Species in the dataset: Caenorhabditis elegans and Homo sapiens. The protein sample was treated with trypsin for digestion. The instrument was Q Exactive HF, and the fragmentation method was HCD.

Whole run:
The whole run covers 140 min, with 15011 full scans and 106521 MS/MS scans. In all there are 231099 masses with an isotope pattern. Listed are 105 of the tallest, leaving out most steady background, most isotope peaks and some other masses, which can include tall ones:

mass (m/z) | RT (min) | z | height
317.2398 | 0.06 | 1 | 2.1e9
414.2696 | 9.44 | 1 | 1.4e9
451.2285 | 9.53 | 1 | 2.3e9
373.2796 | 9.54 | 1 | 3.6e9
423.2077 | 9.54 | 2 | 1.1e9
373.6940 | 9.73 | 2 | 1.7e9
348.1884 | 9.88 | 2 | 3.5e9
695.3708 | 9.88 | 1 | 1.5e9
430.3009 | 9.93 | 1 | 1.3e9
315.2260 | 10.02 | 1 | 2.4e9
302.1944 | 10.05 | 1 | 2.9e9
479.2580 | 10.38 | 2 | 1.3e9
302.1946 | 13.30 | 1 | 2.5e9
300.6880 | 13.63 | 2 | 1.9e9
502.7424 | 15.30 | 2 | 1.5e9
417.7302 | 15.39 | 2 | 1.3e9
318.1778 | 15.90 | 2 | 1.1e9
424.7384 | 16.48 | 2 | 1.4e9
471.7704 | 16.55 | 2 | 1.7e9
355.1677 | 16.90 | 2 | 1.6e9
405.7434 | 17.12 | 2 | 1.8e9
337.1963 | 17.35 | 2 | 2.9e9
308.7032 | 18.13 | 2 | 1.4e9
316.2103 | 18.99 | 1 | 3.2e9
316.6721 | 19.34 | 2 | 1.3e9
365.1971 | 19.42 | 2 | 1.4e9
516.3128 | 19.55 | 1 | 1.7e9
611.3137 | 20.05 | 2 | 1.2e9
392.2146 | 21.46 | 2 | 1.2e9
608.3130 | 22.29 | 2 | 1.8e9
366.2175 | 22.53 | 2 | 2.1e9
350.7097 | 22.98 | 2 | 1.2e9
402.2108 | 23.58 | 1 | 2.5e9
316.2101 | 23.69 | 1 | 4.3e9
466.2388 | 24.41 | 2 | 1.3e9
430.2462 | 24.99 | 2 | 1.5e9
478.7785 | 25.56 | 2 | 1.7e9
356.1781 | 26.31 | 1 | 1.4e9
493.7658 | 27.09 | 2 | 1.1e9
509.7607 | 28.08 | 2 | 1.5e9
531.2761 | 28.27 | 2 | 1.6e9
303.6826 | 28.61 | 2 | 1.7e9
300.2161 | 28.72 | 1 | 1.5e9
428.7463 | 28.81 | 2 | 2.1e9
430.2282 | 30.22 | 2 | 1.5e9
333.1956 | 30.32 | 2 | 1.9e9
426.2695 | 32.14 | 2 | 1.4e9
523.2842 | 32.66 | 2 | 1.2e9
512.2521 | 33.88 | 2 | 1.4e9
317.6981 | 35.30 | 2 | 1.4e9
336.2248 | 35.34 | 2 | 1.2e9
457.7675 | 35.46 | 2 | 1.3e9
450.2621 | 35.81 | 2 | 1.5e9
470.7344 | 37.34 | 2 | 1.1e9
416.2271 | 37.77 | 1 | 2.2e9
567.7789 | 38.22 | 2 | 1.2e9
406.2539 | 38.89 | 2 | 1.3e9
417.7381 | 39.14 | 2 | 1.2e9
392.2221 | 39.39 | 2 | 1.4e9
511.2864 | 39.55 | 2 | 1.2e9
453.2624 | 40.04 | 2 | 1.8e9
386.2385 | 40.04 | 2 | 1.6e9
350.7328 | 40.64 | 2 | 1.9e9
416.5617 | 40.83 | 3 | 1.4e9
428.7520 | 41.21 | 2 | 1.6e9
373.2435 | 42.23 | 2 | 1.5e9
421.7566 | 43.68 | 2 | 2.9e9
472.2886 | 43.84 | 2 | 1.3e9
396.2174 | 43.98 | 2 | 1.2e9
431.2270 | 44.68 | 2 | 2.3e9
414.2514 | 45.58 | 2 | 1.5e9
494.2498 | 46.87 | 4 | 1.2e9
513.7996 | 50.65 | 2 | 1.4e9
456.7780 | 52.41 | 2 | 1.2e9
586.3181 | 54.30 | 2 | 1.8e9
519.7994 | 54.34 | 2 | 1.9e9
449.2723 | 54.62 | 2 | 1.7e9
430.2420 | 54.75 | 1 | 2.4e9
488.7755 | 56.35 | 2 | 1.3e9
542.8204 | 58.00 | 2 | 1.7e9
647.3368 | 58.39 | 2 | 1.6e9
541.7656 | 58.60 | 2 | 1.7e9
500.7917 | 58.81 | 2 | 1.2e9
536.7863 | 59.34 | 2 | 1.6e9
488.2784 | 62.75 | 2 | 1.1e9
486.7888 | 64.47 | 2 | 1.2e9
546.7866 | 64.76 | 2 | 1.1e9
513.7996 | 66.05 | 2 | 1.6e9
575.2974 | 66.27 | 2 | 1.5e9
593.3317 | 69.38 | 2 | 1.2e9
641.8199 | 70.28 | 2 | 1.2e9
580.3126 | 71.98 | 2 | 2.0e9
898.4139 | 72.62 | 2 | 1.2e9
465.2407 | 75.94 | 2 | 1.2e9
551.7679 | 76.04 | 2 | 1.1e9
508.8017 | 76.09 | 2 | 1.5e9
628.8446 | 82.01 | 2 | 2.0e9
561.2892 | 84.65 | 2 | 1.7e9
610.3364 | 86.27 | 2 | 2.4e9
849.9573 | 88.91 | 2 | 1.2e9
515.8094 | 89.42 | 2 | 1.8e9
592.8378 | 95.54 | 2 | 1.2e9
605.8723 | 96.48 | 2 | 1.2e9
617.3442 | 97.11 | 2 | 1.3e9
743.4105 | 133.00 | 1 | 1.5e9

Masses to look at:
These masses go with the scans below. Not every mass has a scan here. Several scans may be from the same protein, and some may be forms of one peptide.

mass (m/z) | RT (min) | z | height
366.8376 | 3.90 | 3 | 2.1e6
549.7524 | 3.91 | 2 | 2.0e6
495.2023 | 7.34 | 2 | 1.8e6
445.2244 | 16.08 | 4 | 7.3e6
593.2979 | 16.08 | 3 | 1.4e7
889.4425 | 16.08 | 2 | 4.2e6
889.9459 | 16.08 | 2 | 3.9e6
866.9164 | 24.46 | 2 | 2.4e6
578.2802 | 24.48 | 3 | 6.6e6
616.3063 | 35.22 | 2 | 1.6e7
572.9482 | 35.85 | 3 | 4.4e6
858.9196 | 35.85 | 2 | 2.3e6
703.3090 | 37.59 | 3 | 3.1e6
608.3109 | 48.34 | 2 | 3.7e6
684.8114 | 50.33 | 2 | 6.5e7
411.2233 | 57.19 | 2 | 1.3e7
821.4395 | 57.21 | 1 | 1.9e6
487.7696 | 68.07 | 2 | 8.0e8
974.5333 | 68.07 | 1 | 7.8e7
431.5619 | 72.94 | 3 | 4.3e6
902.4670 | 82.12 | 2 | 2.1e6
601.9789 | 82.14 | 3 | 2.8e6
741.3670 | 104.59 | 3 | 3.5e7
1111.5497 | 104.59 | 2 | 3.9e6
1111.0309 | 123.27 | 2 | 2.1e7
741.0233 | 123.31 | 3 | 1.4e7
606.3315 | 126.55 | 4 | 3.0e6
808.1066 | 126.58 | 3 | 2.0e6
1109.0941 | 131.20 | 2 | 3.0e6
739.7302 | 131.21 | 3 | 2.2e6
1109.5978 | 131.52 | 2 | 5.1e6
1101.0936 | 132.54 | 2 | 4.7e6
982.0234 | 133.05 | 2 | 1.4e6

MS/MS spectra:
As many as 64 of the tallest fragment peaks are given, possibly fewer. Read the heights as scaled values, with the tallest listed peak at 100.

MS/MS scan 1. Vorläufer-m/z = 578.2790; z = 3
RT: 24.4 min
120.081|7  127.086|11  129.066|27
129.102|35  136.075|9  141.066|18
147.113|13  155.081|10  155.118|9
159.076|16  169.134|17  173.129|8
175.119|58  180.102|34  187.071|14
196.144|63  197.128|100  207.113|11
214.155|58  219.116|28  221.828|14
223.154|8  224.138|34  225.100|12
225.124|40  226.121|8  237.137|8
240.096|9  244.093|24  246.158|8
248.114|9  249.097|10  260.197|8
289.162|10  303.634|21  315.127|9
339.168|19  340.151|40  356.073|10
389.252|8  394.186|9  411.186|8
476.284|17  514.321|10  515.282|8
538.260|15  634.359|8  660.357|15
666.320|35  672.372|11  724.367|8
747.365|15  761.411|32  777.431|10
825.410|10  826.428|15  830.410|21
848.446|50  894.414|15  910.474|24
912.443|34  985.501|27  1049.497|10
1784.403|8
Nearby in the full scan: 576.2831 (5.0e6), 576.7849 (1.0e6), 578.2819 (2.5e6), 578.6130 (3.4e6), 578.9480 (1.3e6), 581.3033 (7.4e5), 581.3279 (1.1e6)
Likeliest peptide: QLDAGAQHSTM[Oxidation]TSTLR
Confidence in the match: high
Not ruled out: none
From: Coiled-coil domain-containing protein 138 (CCDC138, Q96M89, Homo sapiens)
Fragment ions:
ion	m/z
y1	175.119
y3	389.252
y4	476.284
y6	724.367
y7	825.410
y8	912.443
y9	1049.497
y7-64	761.411
y8-64	848.446
y9-64	985.501
b2-18	224.138
b2-17	225.124
b3-18	339.168
b3-17	340.151
b4-17	411.186
b6-18	538.260
b7-18	666.320
a2	214.155
int. DAG	244.093
int. DAGA	315.127

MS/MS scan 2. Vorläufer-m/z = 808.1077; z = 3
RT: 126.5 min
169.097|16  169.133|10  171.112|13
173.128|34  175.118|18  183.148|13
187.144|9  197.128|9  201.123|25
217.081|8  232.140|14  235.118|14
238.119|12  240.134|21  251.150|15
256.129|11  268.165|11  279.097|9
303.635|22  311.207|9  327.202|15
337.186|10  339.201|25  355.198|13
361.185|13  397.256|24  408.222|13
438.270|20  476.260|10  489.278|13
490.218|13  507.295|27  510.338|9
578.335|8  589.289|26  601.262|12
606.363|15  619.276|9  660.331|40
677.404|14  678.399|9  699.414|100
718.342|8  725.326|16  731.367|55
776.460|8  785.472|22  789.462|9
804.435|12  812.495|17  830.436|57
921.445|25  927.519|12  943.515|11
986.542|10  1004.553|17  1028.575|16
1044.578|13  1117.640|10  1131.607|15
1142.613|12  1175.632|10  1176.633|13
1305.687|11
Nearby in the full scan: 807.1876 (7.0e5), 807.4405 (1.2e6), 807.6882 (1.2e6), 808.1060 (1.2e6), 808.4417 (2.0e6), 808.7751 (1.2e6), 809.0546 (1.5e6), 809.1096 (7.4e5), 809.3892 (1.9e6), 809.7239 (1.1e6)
Likeliest peptide: SLLPHQISQIYDELFQIHLK
Confidence in the match: high
Not ruled out: none
From: Coiled-coil domain-containing protein 138 (CCDC138, Q96M89, Homo sapiens)
Fragment ions:
ion	m/z
y3	397.256
y4	510.338
y6	785.472
y9	1142.613
y10	1305.687
b2	201.123
b7	789.462
b9	1004.553
b10	1117.640
b9-18	986.542
a2	173.128
Likely co-fragmented peptide: TASEMVLADDNFSTIVAAVEEGR/3 at m/z 809.06, with y1 175.118, y2 232.140, y3 361.185, b6 619.276, y6 660.331, y7 731.367, y8 830.436, y9 943.515, y11 1131.607

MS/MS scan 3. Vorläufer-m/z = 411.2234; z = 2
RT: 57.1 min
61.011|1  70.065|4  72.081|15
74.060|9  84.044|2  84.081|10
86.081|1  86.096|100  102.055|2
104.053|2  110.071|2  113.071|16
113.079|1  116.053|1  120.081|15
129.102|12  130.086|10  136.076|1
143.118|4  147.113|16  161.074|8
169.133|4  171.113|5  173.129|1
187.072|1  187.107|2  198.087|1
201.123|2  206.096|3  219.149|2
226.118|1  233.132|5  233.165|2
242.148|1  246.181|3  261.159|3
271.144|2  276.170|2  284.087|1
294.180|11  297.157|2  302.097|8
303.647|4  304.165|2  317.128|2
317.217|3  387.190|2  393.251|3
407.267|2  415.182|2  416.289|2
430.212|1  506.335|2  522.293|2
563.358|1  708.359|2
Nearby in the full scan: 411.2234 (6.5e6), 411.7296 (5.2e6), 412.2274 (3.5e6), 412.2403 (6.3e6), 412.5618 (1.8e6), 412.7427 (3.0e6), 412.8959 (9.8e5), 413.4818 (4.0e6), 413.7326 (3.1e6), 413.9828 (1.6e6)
Likeliest peptide: LGEDIFK
Confidence in the match: very high
Not ruled out: none
From: Coiled-coil domain-containing protein 138 (CCDC138, Q96M89, Homo sapiens)
Fragment ions:
ion	m/z
y1	147.113
y2	294.180
y3	407.267
y4	522.293
y6	708.359
b2	171.113
b4	415.182
y1-18	129.102
y1-17	130.086
y2-18	276.170
a2	143.118
a4	387.190
int. GE	187.072
int. IF-28	233.165
int. IF	261.159
int. GED-18	284.087
int. GED	302.097
E-18 immonium	84.044
K-17 immonium	84.081
L/I immonium	86.096
E immonium	102.055
F immonium	120.081

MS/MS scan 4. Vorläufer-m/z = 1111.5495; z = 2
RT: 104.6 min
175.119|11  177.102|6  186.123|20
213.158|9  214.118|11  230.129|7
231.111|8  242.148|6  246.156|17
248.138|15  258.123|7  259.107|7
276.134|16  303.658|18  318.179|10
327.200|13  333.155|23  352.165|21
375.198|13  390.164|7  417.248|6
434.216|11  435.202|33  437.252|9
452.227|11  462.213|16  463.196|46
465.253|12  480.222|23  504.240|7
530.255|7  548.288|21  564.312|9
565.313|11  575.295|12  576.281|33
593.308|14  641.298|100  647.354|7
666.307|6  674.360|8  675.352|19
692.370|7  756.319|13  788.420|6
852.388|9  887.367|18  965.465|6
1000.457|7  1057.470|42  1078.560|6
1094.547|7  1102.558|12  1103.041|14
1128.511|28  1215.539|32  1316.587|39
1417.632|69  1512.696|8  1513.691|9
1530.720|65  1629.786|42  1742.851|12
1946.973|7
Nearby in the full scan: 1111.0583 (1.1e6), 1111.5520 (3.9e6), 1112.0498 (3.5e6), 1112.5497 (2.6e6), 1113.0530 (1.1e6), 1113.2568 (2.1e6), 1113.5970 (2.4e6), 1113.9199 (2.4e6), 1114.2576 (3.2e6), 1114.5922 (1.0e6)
Likeliest peptide: QFGFIVLTTSAGIMDHEEAR
Confidence in the match: very high
Not ruled out: none
From: Small ribosomal subunit protein uS8 (RPS15A, P62244, Homo sapiens)
Fragment ions:
ion	m/z
y1	175.119
y2	246.156
y3	375.198
y4	504.240
y5	641.298
y6	756.319
y7	887.367
y8	1000.457
y9	1057.470
y10	1128.511
y11	1215.539
y12	1316.587
y13	1417.632
y14	1530.720
y15	1629.786
y18	1946.973
b2	276.134
b3	333.155
b4	480.222
b5	593.308
b6	692.370
y14-18	1512.696
y14-17	1513.691
y18-17(2+)	965.465
b2-18	258.123
b2-17	259.107
b4-18	462.213
b4-17	463.196
b5-18	575.295
b5-17	576.281
b6-18	674.360
b6-17	675.352
a2	248.138
a4	452.227
a5	565.313
p-17(2+)	1103.041
int. IV	213.158
int. AGI	242.148
int. GFI	318.179
int. FGF	352.165
int. GFIV	417.248

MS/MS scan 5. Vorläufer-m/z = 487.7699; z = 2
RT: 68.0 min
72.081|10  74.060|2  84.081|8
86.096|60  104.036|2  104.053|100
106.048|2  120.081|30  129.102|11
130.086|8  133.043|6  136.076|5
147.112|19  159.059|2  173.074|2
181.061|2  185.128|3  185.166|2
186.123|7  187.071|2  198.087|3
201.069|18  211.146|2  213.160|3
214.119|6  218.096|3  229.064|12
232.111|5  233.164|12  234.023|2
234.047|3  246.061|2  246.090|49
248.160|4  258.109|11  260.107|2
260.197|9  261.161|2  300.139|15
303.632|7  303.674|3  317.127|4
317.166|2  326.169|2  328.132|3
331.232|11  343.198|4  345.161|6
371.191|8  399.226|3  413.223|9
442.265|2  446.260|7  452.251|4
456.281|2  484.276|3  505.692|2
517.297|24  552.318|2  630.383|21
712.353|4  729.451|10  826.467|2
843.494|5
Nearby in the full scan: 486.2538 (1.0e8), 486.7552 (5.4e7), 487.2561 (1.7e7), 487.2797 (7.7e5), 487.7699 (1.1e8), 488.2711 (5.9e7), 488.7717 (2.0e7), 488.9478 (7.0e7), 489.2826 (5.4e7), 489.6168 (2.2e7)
Likeliest peptide: MNVLADALK
Confidence in the match: very high
Not ruled out: none
From: Small ribosomal subunit protein uS8 (RPS15A, P62244, Homo sapiens)
Fragment ions:
ion	m/z
y1	147.112
y2	260.197
y3	331.232
y4	446.260
y5	517.297
y6	630.383
y7	729.451
y8	843.494
b2	246.090
b3	345.161
y1-18	129.102
y1-17	130.086
y8-17	826.467
b2-17	229.064
b3-17	328.132
a2	218.096
a3	317.166
int. LA	185.128
int. VL-28	185.166
int. NV-28	186.123
int. AD	187.071
int. VL	213.160
int. NV	214.119
int. ADA	258.109
int. LADA	371.191
int. VLAD	399.226
V immonium	72.081
K-17 immonium	84.081
L/I immonium	86.096
M immonium	104.053

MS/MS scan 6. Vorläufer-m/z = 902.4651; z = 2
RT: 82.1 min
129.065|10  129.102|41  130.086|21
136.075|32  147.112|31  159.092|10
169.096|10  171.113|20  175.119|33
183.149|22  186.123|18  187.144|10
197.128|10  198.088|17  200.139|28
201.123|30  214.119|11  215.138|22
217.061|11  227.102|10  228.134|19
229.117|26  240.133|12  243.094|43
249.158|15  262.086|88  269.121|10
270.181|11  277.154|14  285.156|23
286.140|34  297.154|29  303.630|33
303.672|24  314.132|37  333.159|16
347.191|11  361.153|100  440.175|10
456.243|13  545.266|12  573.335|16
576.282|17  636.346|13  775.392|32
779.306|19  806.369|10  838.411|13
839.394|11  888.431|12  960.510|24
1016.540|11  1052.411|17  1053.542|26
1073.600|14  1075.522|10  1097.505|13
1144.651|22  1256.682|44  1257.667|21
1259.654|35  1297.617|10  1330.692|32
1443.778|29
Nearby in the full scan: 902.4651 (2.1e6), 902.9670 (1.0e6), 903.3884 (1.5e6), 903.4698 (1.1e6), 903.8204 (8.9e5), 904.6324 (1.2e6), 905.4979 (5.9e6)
Likeliest peptide: M[Oxidation]NVLADALK[Carbamidomethyl]SINNAEK
Confidence in the match: high
Not ruled out: none
From: Small ribosomal subunit protein uS8 (RPS15A, P62244, Homo sapiens)
Fragment ions:
ion	m/z
y1	147.112
y3	347.191
y7	775.392
y8	960.510
y9	1073.600
y11	1259.654
y12	1330.692
y13	1443.778
b2	262.086
b3	361.153
y1-18	129.102
y1-17	130.086
b2-64	198.088
b3-64	297.154
a3	333.159

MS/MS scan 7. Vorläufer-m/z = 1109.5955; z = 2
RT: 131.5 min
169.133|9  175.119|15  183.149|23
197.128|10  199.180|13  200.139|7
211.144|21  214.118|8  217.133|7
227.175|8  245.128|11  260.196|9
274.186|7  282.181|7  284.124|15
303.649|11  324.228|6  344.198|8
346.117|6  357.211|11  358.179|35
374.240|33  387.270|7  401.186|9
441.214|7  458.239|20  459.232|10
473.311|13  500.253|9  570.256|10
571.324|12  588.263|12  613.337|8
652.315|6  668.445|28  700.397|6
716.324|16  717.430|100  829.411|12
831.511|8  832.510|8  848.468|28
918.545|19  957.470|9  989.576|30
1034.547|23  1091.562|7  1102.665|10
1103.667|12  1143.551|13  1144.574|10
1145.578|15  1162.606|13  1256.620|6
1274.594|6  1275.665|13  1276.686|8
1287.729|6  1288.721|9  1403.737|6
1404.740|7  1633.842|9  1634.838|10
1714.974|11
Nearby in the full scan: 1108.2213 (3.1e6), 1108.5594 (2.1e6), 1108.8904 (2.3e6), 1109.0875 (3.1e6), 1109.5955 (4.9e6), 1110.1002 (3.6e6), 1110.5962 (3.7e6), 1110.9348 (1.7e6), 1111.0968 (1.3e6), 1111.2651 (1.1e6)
Likeliest peptide: LLPLM[Oxidation]TEQLQWMPFVNIK picked at isotope +1
Confidence in the match: very high
Not ruled out: none
From: Coiled-coil domain-containing protein 138 (CCDC138, Q96M89, Homo sapiens)
Fragment ions:
ion	m/z
y2	260.196
y3	374.240
y4	473.311
y6	717.430
y7	848.468
y8	1034.547
y9	1162.606
y11	1403.737
y13	1633.842
b2	227.175
b3	324.228
y3-17	357.211
y6-17	700.397
y9-17	1145.578
a2	199.180
int. PFV	344.198
int. PLM[Oxidation]	358.179
int. PFVN	458.239
int. PFVNI	571.324
int. PLM[Oxidation]TEQ	716.324
y11 iso1	1404.740
y13 iso1	1634.838

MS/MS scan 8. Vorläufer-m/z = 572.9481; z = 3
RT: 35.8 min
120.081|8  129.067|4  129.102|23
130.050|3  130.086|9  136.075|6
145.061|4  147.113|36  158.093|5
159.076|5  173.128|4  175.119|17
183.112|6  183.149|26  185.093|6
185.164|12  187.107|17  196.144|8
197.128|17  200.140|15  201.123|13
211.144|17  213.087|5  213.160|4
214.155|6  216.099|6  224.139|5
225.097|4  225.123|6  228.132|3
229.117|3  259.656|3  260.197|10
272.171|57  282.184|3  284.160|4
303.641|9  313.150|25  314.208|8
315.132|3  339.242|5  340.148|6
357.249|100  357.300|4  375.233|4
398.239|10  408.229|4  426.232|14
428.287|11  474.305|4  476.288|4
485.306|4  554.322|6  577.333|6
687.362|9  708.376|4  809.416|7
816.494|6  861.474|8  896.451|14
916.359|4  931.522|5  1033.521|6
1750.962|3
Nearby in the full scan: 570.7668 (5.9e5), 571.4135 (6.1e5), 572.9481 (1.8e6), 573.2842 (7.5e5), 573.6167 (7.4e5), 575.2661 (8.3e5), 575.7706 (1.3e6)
Compared with scan 1, this peptide measures about 15.99 Da lighter. Recurring here: that scan's y1 and y4. Shifted by that mass: scan 1's y6 to 708.376, y7 to 809.416, y8 to 896.451, y9 to 1033.521.
Likeliest peptide: QLDAGAQHSTMTSTLR
Confidence in the match: high
Not ruled out: none
From: Coiled-coil domain-containing protein 138 (CCDC138, Q96M89, Homo sapiens)
Fragment ions:
ion	m/z
y1	175.119
y4	476.288
y5	577.333
y6	708.376
y7	809.416
y8	896.451
y9	1033.521
y1-17	158.093
b2-18	224.139
b2-17	225.123
b3-17	340.148
a2	214.155

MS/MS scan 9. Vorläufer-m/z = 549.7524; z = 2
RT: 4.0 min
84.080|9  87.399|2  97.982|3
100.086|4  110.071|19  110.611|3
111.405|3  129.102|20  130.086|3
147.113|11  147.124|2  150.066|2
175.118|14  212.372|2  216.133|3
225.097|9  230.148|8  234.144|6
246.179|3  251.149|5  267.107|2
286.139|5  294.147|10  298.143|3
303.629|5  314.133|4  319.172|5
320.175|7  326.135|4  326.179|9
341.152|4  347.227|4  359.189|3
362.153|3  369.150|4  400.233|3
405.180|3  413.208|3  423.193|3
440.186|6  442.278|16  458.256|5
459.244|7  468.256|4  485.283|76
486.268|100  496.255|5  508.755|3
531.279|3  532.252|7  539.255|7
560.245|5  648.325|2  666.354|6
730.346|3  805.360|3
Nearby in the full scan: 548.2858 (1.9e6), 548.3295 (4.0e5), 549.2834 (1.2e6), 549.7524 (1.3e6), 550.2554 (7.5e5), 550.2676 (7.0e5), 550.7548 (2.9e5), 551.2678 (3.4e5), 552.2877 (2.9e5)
Likeliest peptide: GSSHAVHEM[Oxidation]K
Confidence in the match: very high
Not ruled out: none
From: Coiled-coil domain-containing protein 138 (CCDC138, Q96M89, Homo sapiens)
Fragment ions:
ion	m/z
y1	147.113
y2	294.147
y3	423.193
y4	560.245
y6	730.346
b4	369.150
b5	440.186
b6	539.255
b8	805.360
y1-18	129.102
y1-17	130.086
y2-64	230.148
y3-64	359.189
y3-18	405.180
y6-64	666.354
K-17 immonium	84.080
H immonium	110.071

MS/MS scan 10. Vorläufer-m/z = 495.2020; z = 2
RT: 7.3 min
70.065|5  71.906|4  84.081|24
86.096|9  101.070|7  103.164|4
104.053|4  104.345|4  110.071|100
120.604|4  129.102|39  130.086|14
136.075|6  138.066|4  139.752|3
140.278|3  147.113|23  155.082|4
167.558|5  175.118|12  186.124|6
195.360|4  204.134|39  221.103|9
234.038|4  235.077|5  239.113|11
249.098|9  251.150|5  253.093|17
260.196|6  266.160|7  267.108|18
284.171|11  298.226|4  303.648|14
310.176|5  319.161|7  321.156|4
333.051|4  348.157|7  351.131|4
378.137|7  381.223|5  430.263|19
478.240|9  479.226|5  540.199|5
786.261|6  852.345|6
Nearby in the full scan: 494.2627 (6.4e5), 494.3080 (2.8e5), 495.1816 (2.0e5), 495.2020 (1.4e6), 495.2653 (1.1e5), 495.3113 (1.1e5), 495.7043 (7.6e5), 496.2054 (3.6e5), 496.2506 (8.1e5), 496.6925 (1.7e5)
Likeliest peptide: HEESGMDGK
Confidence in the match: very high
Not ruled out: none
From: Coiled-coil domain-containing protein 138 (CCDC138, Q96M89, Homo sapiens)
Fragment ions:
ion	m/z
y1	147.113
y2	204.134
y3	319.161
y8	852.345
b2	267.108
b5	540.199
y1-18	129.102
y1-17	130.086
y2-18	186.124
b2-18	249.098
b3-18	378.137
a2	239.113
K-17 immonium	84.081
M immonium	104.053
H immonium	110.071

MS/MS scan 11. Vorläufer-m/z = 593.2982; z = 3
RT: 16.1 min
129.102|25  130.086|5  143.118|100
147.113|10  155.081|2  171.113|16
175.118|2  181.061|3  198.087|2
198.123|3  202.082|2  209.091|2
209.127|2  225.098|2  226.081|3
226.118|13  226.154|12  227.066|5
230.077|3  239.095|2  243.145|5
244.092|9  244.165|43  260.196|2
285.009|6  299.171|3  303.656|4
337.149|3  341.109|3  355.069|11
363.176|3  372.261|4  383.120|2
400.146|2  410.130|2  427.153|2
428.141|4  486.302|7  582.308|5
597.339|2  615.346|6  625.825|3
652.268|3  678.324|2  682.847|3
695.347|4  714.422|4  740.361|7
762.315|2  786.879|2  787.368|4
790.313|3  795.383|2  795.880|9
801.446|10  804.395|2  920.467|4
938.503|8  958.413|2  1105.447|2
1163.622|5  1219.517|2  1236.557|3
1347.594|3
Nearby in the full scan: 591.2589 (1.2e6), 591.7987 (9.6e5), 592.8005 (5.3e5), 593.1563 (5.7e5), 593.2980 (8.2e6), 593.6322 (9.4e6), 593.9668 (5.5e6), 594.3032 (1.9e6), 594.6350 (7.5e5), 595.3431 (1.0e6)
Likeliest peptide: GIQDNSPQHSVENKPK
Confidence in the match: very high
Not ruled out: none
From: Coiled-coil domain-containing protein 138 (CCDC138, Q96M89, Homo sapiens)
Fragment ions:
ion	m/z
y1	147.113
y2	244.165
y3	372.261
y4	486.302
y5	615.346
y6	714.422
y7	801.446
y8	938.503
y10	1163.622
y10(2+)	582.308
y11(2+)	625.825
y12(2+)	682.847
y13(2+)	740.361
y14(2+)	804.395
b2	171.113
b3	299.171
y1-18	129.102
y1-17	130.086
y2-18	226.154
y5-18	597.339
y14-18(2+)	795.383
y14-17(2+)	795.880
a2	143.118
int. PQ-28	198.123
int. NS	202.082
int. HS	225.098
int. PQ	226.118
int. DN	230.077
int. NK	243.145
int. QD	244.092
int. PQH	363.176
int. PQHSVE	678.324

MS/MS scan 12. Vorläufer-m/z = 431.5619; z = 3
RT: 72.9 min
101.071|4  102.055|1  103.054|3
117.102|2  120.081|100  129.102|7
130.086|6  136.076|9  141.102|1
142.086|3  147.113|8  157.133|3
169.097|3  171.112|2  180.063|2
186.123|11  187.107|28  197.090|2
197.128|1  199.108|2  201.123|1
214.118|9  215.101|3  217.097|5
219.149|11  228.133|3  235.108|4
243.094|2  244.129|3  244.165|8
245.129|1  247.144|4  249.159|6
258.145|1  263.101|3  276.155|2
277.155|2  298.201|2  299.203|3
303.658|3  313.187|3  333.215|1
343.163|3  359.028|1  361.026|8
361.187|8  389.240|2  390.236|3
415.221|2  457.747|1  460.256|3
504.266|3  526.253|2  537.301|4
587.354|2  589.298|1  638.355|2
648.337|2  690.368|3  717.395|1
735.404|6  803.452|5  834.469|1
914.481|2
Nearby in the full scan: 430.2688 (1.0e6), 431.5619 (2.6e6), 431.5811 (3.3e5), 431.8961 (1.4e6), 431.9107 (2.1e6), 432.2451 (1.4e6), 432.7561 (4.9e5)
Likeliest peptide: FDVQLK[Carboxymethyl]DLEK
Confidence in the match: moderate
Not ruled out: none
From: Small ribosomal subunit protein uS8 (RPS15A, P62244, Homo sapiens), if the peptide is right
Fragment ions:
ion	m/z
y1	147.113
y2	276.155
y3	389.240
y4	504.266
y5	690.368
y6	803.452
b2	263.101
y1-18	129.102
y1-17	130.086
y2-18	258.145
y7-17	914.481
y7-17(2+)	457.747
a2	235.108
int. DV-28	187.107
int. DV	215.101
int. VQ	228.133
int. DVQ	343.163
int. LK[Carboxymethyl]D	415.221
Q immonium	101.071
E immonium	102.055
F immonium	120.081

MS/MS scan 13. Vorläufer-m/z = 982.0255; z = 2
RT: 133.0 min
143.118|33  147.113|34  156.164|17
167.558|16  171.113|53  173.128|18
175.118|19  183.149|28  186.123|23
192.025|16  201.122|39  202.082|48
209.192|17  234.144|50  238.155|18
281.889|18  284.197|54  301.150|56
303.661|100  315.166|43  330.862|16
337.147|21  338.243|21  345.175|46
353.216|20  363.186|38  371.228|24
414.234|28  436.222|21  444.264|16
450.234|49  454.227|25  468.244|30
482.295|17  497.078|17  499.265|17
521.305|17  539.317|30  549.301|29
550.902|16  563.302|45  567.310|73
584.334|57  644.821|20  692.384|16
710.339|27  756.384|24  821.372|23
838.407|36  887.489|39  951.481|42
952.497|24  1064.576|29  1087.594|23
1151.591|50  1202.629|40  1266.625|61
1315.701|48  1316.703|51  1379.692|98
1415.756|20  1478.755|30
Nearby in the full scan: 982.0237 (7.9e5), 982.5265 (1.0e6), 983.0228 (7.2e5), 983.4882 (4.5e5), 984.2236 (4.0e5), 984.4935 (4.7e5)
Likeliest peptide: GLLSNVIDSLLQM[Oxidation]TVESK
Confidence in the match: very high
Not ruled out: none
From: Coiled-coil domain-containing protein 138 (CCDC138, Q96M89, Homo sapiens)
Fragment ions:
ion	m/z
y1	147.113
y2	234.144
y3	363.186
y5	563.302
y6	710.339
y8	951.481
y10	1151.591
y11	1266.625
b2	171.113
b3	284.197
b4	371.228
b6	584.334
y3-18	345.175
y7-17	821.372
y10-64	1087.594
y11-64	1202.629
y12-64	1315.701
b4-18	353.216
b5-17	468.244
b6-17	567.310
a2	143.118
int. LS-28	173.128
int. LS	201.122
int. SN	202.082
int. SNV	301.150
int. LSN	315.166
int. LSNV	414.234
y12-64 iso1	1316.703

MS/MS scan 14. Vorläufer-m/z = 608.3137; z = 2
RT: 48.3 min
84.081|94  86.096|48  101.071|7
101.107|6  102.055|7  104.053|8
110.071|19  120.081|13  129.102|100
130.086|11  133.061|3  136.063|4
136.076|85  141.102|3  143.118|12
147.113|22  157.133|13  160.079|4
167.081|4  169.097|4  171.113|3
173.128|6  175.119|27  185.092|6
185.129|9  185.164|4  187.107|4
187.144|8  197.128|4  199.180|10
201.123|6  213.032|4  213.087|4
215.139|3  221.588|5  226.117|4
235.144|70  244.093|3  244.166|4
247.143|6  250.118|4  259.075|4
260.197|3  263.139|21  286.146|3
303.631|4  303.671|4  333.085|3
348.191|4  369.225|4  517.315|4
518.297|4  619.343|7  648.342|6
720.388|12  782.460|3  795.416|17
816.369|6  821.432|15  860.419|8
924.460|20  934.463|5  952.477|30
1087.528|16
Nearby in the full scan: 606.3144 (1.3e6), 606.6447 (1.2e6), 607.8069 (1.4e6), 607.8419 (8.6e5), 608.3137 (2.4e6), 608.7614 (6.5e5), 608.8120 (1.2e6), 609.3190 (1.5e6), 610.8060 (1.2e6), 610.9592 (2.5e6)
Likeliest peptide: KYEFMTIQR
Confidence in the match: very high
Not ruled out: none
From: Coiled-coil domain-containing protein 138 (CCDC138, Q96M89, Homo sapiens)
Fragment ions:
ion	m/z
y1	175.119
y4	517.315
y5	648.342
y6	795.416
y7	924.460
y8	1087.528
y2-17	286.146
a1	101.107
K-17 immonium	84.081
L/I immonium	86.096
Q immonium	101.071
E immonium	102.055
M immonium	104.053
F immonium	120.081
Y immonium	136.076

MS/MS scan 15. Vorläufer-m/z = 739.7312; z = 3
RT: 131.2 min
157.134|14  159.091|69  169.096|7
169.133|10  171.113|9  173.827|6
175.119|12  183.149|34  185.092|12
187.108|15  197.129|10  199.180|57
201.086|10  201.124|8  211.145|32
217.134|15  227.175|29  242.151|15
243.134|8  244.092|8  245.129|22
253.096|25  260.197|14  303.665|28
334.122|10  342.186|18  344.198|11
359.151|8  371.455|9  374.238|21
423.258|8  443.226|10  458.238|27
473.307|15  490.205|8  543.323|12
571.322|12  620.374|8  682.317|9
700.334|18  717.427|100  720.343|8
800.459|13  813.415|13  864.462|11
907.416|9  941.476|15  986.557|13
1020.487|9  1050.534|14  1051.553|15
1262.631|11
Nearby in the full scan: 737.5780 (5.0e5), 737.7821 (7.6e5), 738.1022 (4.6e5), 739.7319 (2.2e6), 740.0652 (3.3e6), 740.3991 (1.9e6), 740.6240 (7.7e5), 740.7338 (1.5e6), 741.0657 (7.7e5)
Likeliest peptide: LLPLMTEQLQWM[Oxidation]PFVNIK
Confidence in the match: high
Not ruled out: none
From: Coiled-coil domain-containing protein 138 (CCDC138, Q96M89, Homo sapiens)
Fragment ions:
ion	m/z
y2	260.197
y3	374.238
y4	473.307
y5	620.374
y6	717.427
y7	864.462
y8	1050.534
b2	227.175
y7-64	800.459
a2	199.180
int. PLM	342.186
int. PFV	344.198
int. PFVN	458.238
int. PFVNI	571.322
int. PLMTEQ	700.334
W immonium	159.091

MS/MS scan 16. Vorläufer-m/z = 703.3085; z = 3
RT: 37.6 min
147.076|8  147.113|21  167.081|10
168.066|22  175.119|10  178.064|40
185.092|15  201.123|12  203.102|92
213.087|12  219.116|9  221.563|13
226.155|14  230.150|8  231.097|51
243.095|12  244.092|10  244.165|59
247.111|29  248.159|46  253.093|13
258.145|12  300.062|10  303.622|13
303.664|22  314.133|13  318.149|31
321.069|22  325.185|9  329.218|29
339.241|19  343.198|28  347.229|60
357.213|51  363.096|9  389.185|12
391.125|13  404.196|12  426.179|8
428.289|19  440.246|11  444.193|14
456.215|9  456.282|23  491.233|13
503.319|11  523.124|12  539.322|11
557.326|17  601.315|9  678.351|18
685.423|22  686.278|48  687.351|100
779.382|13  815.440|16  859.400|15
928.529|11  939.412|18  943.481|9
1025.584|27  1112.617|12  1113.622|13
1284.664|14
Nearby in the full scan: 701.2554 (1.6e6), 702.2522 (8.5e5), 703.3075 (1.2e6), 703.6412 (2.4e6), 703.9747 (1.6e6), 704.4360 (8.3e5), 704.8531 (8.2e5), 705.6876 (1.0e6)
Likeliest peptide: TEC[Carbamidomethyl]C[Carbamidomethyl]SDAGDSPLKPVSC[Carbamidomethyl]PK
Confidence in the match: very high
Not ruled out: none
From: Coiled-coil domain-containing protein 138 (CCDC138, Q96M89, Homo sapiens)
Fragment ions:
ion	m/z
y1	147.113
y2	244.165
y3	404.196
y4	491.233
y6	687.351
y7	815.440
y8	928.529
y9	1025.584
y10	1112.617
y12	1284.664
y13(2+)	678.351
y15(2+)	779.382
y16(2+)	859.400
y17(2+)	939.412
b2	231.097
b3	391.125
y2-18	226.155
b2-18	213.087
a2	203.102
int. DAG	244.092
int. PLK	339.241
int. C[Carbamidomethyl]SD	363.096
int. PVSC[Carbamidomethyl]	444.193
int. C[Carbamidomethyl]C[Carbamidomethyl]SD	523.124
y10 iso1	1113.622

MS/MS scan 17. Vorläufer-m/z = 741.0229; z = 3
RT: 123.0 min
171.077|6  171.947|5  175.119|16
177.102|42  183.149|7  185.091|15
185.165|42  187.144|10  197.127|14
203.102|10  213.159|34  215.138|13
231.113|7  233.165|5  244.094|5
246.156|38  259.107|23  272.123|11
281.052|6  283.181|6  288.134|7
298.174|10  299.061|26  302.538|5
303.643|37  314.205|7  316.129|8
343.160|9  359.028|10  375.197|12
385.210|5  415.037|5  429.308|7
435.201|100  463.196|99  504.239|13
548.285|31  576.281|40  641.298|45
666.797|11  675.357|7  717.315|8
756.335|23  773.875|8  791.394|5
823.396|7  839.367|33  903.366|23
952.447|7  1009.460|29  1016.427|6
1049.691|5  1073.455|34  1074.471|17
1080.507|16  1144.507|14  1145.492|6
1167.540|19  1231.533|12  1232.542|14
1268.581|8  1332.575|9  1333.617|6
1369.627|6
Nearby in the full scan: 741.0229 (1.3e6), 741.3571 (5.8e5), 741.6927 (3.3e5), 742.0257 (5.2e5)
Relative to scan 4, the neutral mass is about 1.04 Da lighter. The peaks in common include scan 4's y1, y2, y3, y4, y5 and y6.
Likeliest peptide: [Gln->pyro-Glu]-QFGFIVLTTSAGIM[Oxidation]DHEEAR
Confidence in the match: very high
Not ruled out: none
From: Small ribosomal subunit protein uS8 (RPS15A, P62244, Homo sapiens)
Fragment ions:
ion	m/z
y1	175.119
y2	246.156
y3	375.197
y4	504.239
y5	641.298
y6	756.335
y7	903.366
y8	1016.427
y9	1073.455
y10	1144.507
y11	1231.533
y12	1332.575
y12(2+)	666.797
y13(2+)	717.315
y15(2+)	823.396
b2	259.107
b3	316.129
b4	463.196
b5	576.281
b6	675.357
y7-64	839.367
y8-64	952.447
y10-64	1080.507
y11-64	1167.540
y12-64	1268.581
y13-64	1369.627
y15-64(2+)	791.394
a2	231.113
a3	288.134
a4	435.201
a5	548.285
int. TT-18	185.091
int. IV-28	185.165
int. LT-28	187.144
int. LT-18	197.127
int. TT	203.102
int. IV	213.159
int. LT	215.138
int. VLT	314.205
y11 iso1	1232.542

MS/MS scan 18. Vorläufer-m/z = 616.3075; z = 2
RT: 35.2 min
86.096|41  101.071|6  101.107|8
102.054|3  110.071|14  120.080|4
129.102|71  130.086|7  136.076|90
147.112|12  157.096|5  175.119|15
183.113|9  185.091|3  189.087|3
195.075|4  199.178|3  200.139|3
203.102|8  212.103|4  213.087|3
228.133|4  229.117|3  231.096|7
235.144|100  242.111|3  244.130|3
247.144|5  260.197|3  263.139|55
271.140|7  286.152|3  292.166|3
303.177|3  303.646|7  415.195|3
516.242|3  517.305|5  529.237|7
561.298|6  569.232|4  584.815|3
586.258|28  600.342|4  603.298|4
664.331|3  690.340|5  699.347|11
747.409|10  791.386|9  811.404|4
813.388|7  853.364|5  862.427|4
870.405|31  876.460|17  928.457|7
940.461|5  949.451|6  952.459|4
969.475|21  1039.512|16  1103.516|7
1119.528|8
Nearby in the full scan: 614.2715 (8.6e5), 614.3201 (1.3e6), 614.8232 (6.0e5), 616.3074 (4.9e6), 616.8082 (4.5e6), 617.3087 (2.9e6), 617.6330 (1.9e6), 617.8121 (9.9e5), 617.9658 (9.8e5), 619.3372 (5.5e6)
Compared with scan 14, this peptide measures about 15.99 Da heavier. The peaks in common include that scan's y1 and y4. Shifted by that mass: that scan's y6 to 811.404, y7 to 940.461, y8 to 1103.516.
Likeliest peptide: KYEFM[Oxidation]TIQR
Confidence in the match: very high
Not ruled out: none
From: Coiled-coil domain-containing protein 138 (CCDC138, Q96M89, Homo sapiens)
Fragment ions:
ion	m/z
y1	175.119
y2	303.177
y4	517.305
y6	811.404
y7	940.461
y8	1103.516
b2	292.166
y2-17	286.152
y5-64	600.342
y6-64	747.409
y7-64	876.460
b8-18	1039.512
a1	101.107
L/I immonium	86.096
Q immonium	101.071
E immonium	102.054
F immonium	120.080
Y immonium	136.076

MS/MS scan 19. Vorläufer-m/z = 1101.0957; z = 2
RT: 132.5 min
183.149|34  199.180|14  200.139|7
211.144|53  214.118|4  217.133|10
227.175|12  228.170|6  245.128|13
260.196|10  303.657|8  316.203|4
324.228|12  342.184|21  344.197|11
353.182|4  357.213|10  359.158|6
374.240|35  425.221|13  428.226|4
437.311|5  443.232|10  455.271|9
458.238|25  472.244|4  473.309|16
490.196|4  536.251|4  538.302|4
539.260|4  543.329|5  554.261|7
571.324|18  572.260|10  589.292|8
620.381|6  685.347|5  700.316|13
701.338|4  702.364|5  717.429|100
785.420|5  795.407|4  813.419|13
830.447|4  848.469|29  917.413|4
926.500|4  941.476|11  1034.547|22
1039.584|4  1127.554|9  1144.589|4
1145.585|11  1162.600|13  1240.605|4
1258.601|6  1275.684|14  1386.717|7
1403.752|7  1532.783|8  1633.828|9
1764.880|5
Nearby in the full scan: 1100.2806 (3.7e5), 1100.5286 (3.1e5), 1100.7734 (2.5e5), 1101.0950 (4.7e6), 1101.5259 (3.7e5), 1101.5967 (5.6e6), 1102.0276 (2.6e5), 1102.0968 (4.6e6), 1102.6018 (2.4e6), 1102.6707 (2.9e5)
Compared with scan 15, the neutral mass is about 15.99 Da lighter. Shared peaks include scan 15's b2, y2, y3, y4, y5 and y6. Moved by the same mass: scan 15's y7 to 848.469, y8 to 1034.547.
Likeliest peptide: LLPLMTEQLQWMPFVNIK
Confidence in the match: very high
Not ruled out: none
From: Coiled-coil domain-containing protein 138 (CCDC138, Q96M89, Homo sapiens)
Fragment ions:
ion	m/z
y2	260.196
y3	374.240
y4	473.309
y5	620.381
y6	717.429
y7	848.469
y8	1034.547
y9	1162.600
y10	1275.684
y11	1403.752
y12	1532.783
y13	1633.828
y14	1764.880
b2	227.175
b3	324.228
b4	437.311
b8	926.500
b9	1039.584
y3-17	357.213
y9-17	1145.585
y11-17	1386.717
a2	199.180
int. LP-28	183.149
int. LP	211.144
int. VN	214.118
int. PF-28	217.133
int. PF	245.128
int. PLM	342.184
int. PFV	344.197
int. TEQ	359.158
int. LQW	428.226
int. PLMT	443.232
int. LPLM	455.271
int. PFVN	458.238
int. MTEQ	490.196
int. PFVNI	571.324

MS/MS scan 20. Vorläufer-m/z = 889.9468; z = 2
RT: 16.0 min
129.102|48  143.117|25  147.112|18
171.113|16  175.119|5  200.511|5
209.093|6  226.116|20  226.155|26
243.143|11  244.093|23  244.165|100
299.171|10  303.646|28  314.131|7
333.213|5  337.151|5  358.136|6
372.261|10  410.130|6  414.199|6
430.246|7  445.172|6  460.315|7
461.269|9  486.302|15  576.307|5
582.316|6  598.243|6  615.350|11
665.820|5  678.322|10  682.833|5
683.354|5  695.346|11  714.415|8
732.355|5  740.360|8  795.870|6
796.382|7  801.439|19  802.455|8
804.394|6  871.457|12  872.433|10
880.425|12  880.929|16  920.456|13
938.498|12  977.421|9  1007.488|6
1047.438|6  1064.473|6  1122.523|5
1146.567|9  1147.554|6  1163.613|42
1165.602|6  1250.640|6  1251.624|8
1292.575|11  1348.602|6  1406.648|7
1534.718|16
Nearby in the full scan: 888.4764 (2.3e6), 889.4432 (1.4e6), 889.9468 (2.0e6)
Likeliest peptide: GIQDNSPQHSVENKPK picked at isotope +1
Confidence in the match: very high
Not ruled out: none
From: Coiled-coil domain-containing protein 138 (CCDC138, Q96M89, Homo sapiens)
Fragment ions:
ion	m/z
y1	147.112
y2	244.165
y3	372.261
y4	486.302
y5	615.350
y6	714.415
y7	801.439
y8	938.498
y10	1163.613
y10(2+)	582.316
y11	1250.640
y13(2+)	740.360
y14(2+)	804.394
b2	171.113
b3	299.171
b4	414.199
b10	1064.473
b12	1292.575
b13	1406.648
b14	1534.718
y1-18	129.102
y2-18	226.155
y14-17(2+)	795.870
b6-17	598.243
b10-17	1047.438
a2	143.117
p-18(2+)	880.425
p-17(2+)	880.929
int. PQ	226.116
int. NK	243.143
int. QD	244.093
int. QDN	358.136
int. PQHSVE	678.322

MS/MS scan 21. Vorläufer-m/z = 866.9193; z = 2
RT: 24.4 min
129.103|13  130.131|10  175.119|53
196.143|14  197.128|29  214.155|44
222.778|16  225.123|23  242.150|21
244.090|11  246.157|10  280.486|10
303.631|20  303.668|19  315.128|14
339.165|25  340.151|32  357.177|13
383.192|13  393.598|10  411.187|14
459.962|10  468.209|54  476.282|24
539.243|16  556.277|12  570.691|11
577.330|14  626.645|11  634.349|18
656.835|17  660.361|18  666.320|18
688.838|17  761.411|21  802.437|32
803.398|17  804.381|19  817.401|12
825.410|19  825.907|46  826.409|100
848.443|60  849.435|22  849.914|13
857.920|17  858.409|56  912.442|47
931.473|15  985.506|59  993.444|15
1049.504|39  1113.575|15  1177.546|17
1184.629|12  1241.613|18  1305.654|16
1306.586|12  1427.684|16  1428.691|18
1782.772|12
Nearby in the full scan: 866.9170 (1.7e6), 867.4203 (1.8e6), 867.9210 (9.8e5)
The same neutral mass as scan 1, at another charge and at about the same time. The peaks in common include that scan's y1, y4, y7, y8 and y9.
Likeliest peptide: QLDAGAQHSTM[Oxidation]TSTLR
Confidence in the match: very high
Not ruled out: none
From: Coiled-coil domain-containing protein 138 (CCDC138, Q96M89, Homo sapiens)
Fragment ions:
ion	m/z
y1	175.119
y4	476.282
y5	577.330
y7	825.410
y8	912.442
y9	1049.504
y13(2+)	688.838
b2	242.150
b3	357.177
b6	556.277
y7-64	761.411
y8-64	848.443
y9-64	985.506
y13-64(2+)	656.835
y14-64	1427.684
b2-17	225.123
b3-18	339.165
b3-17	340.151
b4-17	411.187
b5-17	468.209
b6-17	539.243
b7-18	666.320
a2	214.155
p-18(2+)	857.920
p-17(2+)	858.409
int. DAGA	315.128
y14-64 iso1	1428.691

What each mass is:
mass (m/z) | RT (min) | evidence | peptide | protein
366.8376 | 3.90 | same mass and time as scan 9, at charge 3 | GSSHAVHEM[Oxidation]K | CCDC138
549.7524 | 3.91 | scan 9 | GSSHAVHEM[Oxidation]K | CCDC138
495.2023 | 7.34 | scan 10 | HEESGMDGK | CCDC138
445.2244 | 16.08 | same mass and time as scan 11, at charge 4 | GIQDNSPQHSVENKPK | CCDC138
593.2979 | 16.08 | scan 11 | GIQDNSPQHSVENKPK | CCDC138
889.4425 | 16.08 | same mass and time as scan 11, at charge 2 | GIQDNSPQHSVENKPK | CCDC138
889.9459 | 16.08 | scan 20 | GIQDNSPQHSVENKPK picked at isotope +1 | CCDC138
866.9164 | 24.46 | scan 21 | QLDAGAQHSTM[Oxidation]TSTLR | CCDC138
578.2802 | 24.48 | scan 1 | QLDAGAQHSTM[Oxidation]TSTLR | CCDC138
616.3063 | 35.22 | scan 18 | KYEFM[Oxidation]TIQR | CCDC138
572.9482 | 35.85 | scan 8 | QLDAGAQHSTMTSTLR | CCDC138
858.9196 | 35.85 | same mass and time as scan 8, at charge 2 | QLDAGAQHSTMTSTLR | CCDC138
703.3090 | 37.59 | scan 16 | TEC[Carbamidomethyl]C[Carbamidomethyl]SDAGDSPLKPVSC[Carbamidomethyl]PK | CCDC138
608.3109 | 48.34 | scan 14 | KYEFMTIQR | CCDC138
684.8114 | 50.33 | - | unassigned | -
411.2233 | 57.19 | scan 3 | LGEDIFK | CCDC138
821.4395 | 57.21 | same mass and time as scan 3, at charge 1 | LGEDIFK | CCDC138
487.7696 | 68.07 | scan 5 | MNVLADALK | RPS15A
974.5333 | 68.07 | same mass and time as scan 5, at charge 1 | MNVLADALK | RPS15A
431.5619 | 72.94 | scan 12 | FDVQLK[Carboxymethyl]DLEK (uncertain) | RPS15A, if the peptide is right
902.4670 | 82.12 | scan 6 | M[Oxidation]NVLADALK[Carbamidomethyl]SINNAEK | RPS15A
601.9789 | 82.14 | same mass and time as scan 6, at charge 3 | M[Oxidation]NVLADALK[Carbamidomethyl]SINNAEK | RPS15A
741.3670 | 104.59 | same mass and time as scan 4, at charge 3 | QFGFIVLTTSAGIMDHEEAR | RPS15A
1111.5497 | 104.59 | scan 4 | QFGFIVLTTSAGIMDHEEAR | RPS15A
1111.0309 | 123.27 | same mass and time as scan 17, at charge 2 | [Gln->pyro-Glu]-QFGFIVLTTSAGIM[Oxidation]DHEEAR | RPS15A
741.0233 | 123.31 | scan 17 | [Gln->pyro-Glu]-QFGFIVLTTSAGIM[Oxidation]DHEEAR | RPS15A
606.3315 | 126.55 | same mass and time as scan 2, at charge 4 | SLLPHQISQIYDELFQIHLK | CCDC138
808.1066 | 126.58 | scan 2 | SLLPHQISQIYDELFQIHLK | CCDC138
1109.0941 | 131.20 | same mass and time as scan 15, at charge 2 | LLPLMTEQLQWM[Oxidation]PFVNIK | CCDC138
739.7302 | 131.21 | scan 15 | LLPLMTEQLQWM[Oxidation]PFVNIK | CCDC138
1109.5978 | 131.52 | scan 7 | LLPLM[Oxidation]TEQLQWMPFVNIK picked at isotope +1 | CCDC138
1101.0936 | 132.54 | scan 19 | LLPLMTEQLQWMPFVNIK | CCDC138
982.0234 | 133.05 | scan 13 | GLLSNVIDSLLQM[Oxidation]TVESK | CCDC138

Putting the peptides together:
- Scans 1, 2, 3, 7, 8, 9, 10, 11, 13, 14, 15, 16, 18, 19, 20 and 21: 10 peptides of Coiled-coil domain-containing protein 138 (CCDC138, Q96M89, Homo sapiens). These scans cover residues 145-163, 171-190, 313-321, 324-333, 375-383, 403-420, 435-450, 452-458, 464-479 and 548-565 of its 665 residues.
- Scans 4, 5, 6 and 17: 3 peptides of Small ribosomal subunit protein uS8 (RPS15A, P62244, Homo sapiens). These scans cover residues 4-19 and 98-117 of its 130 residues. Scan 12 may belong here too.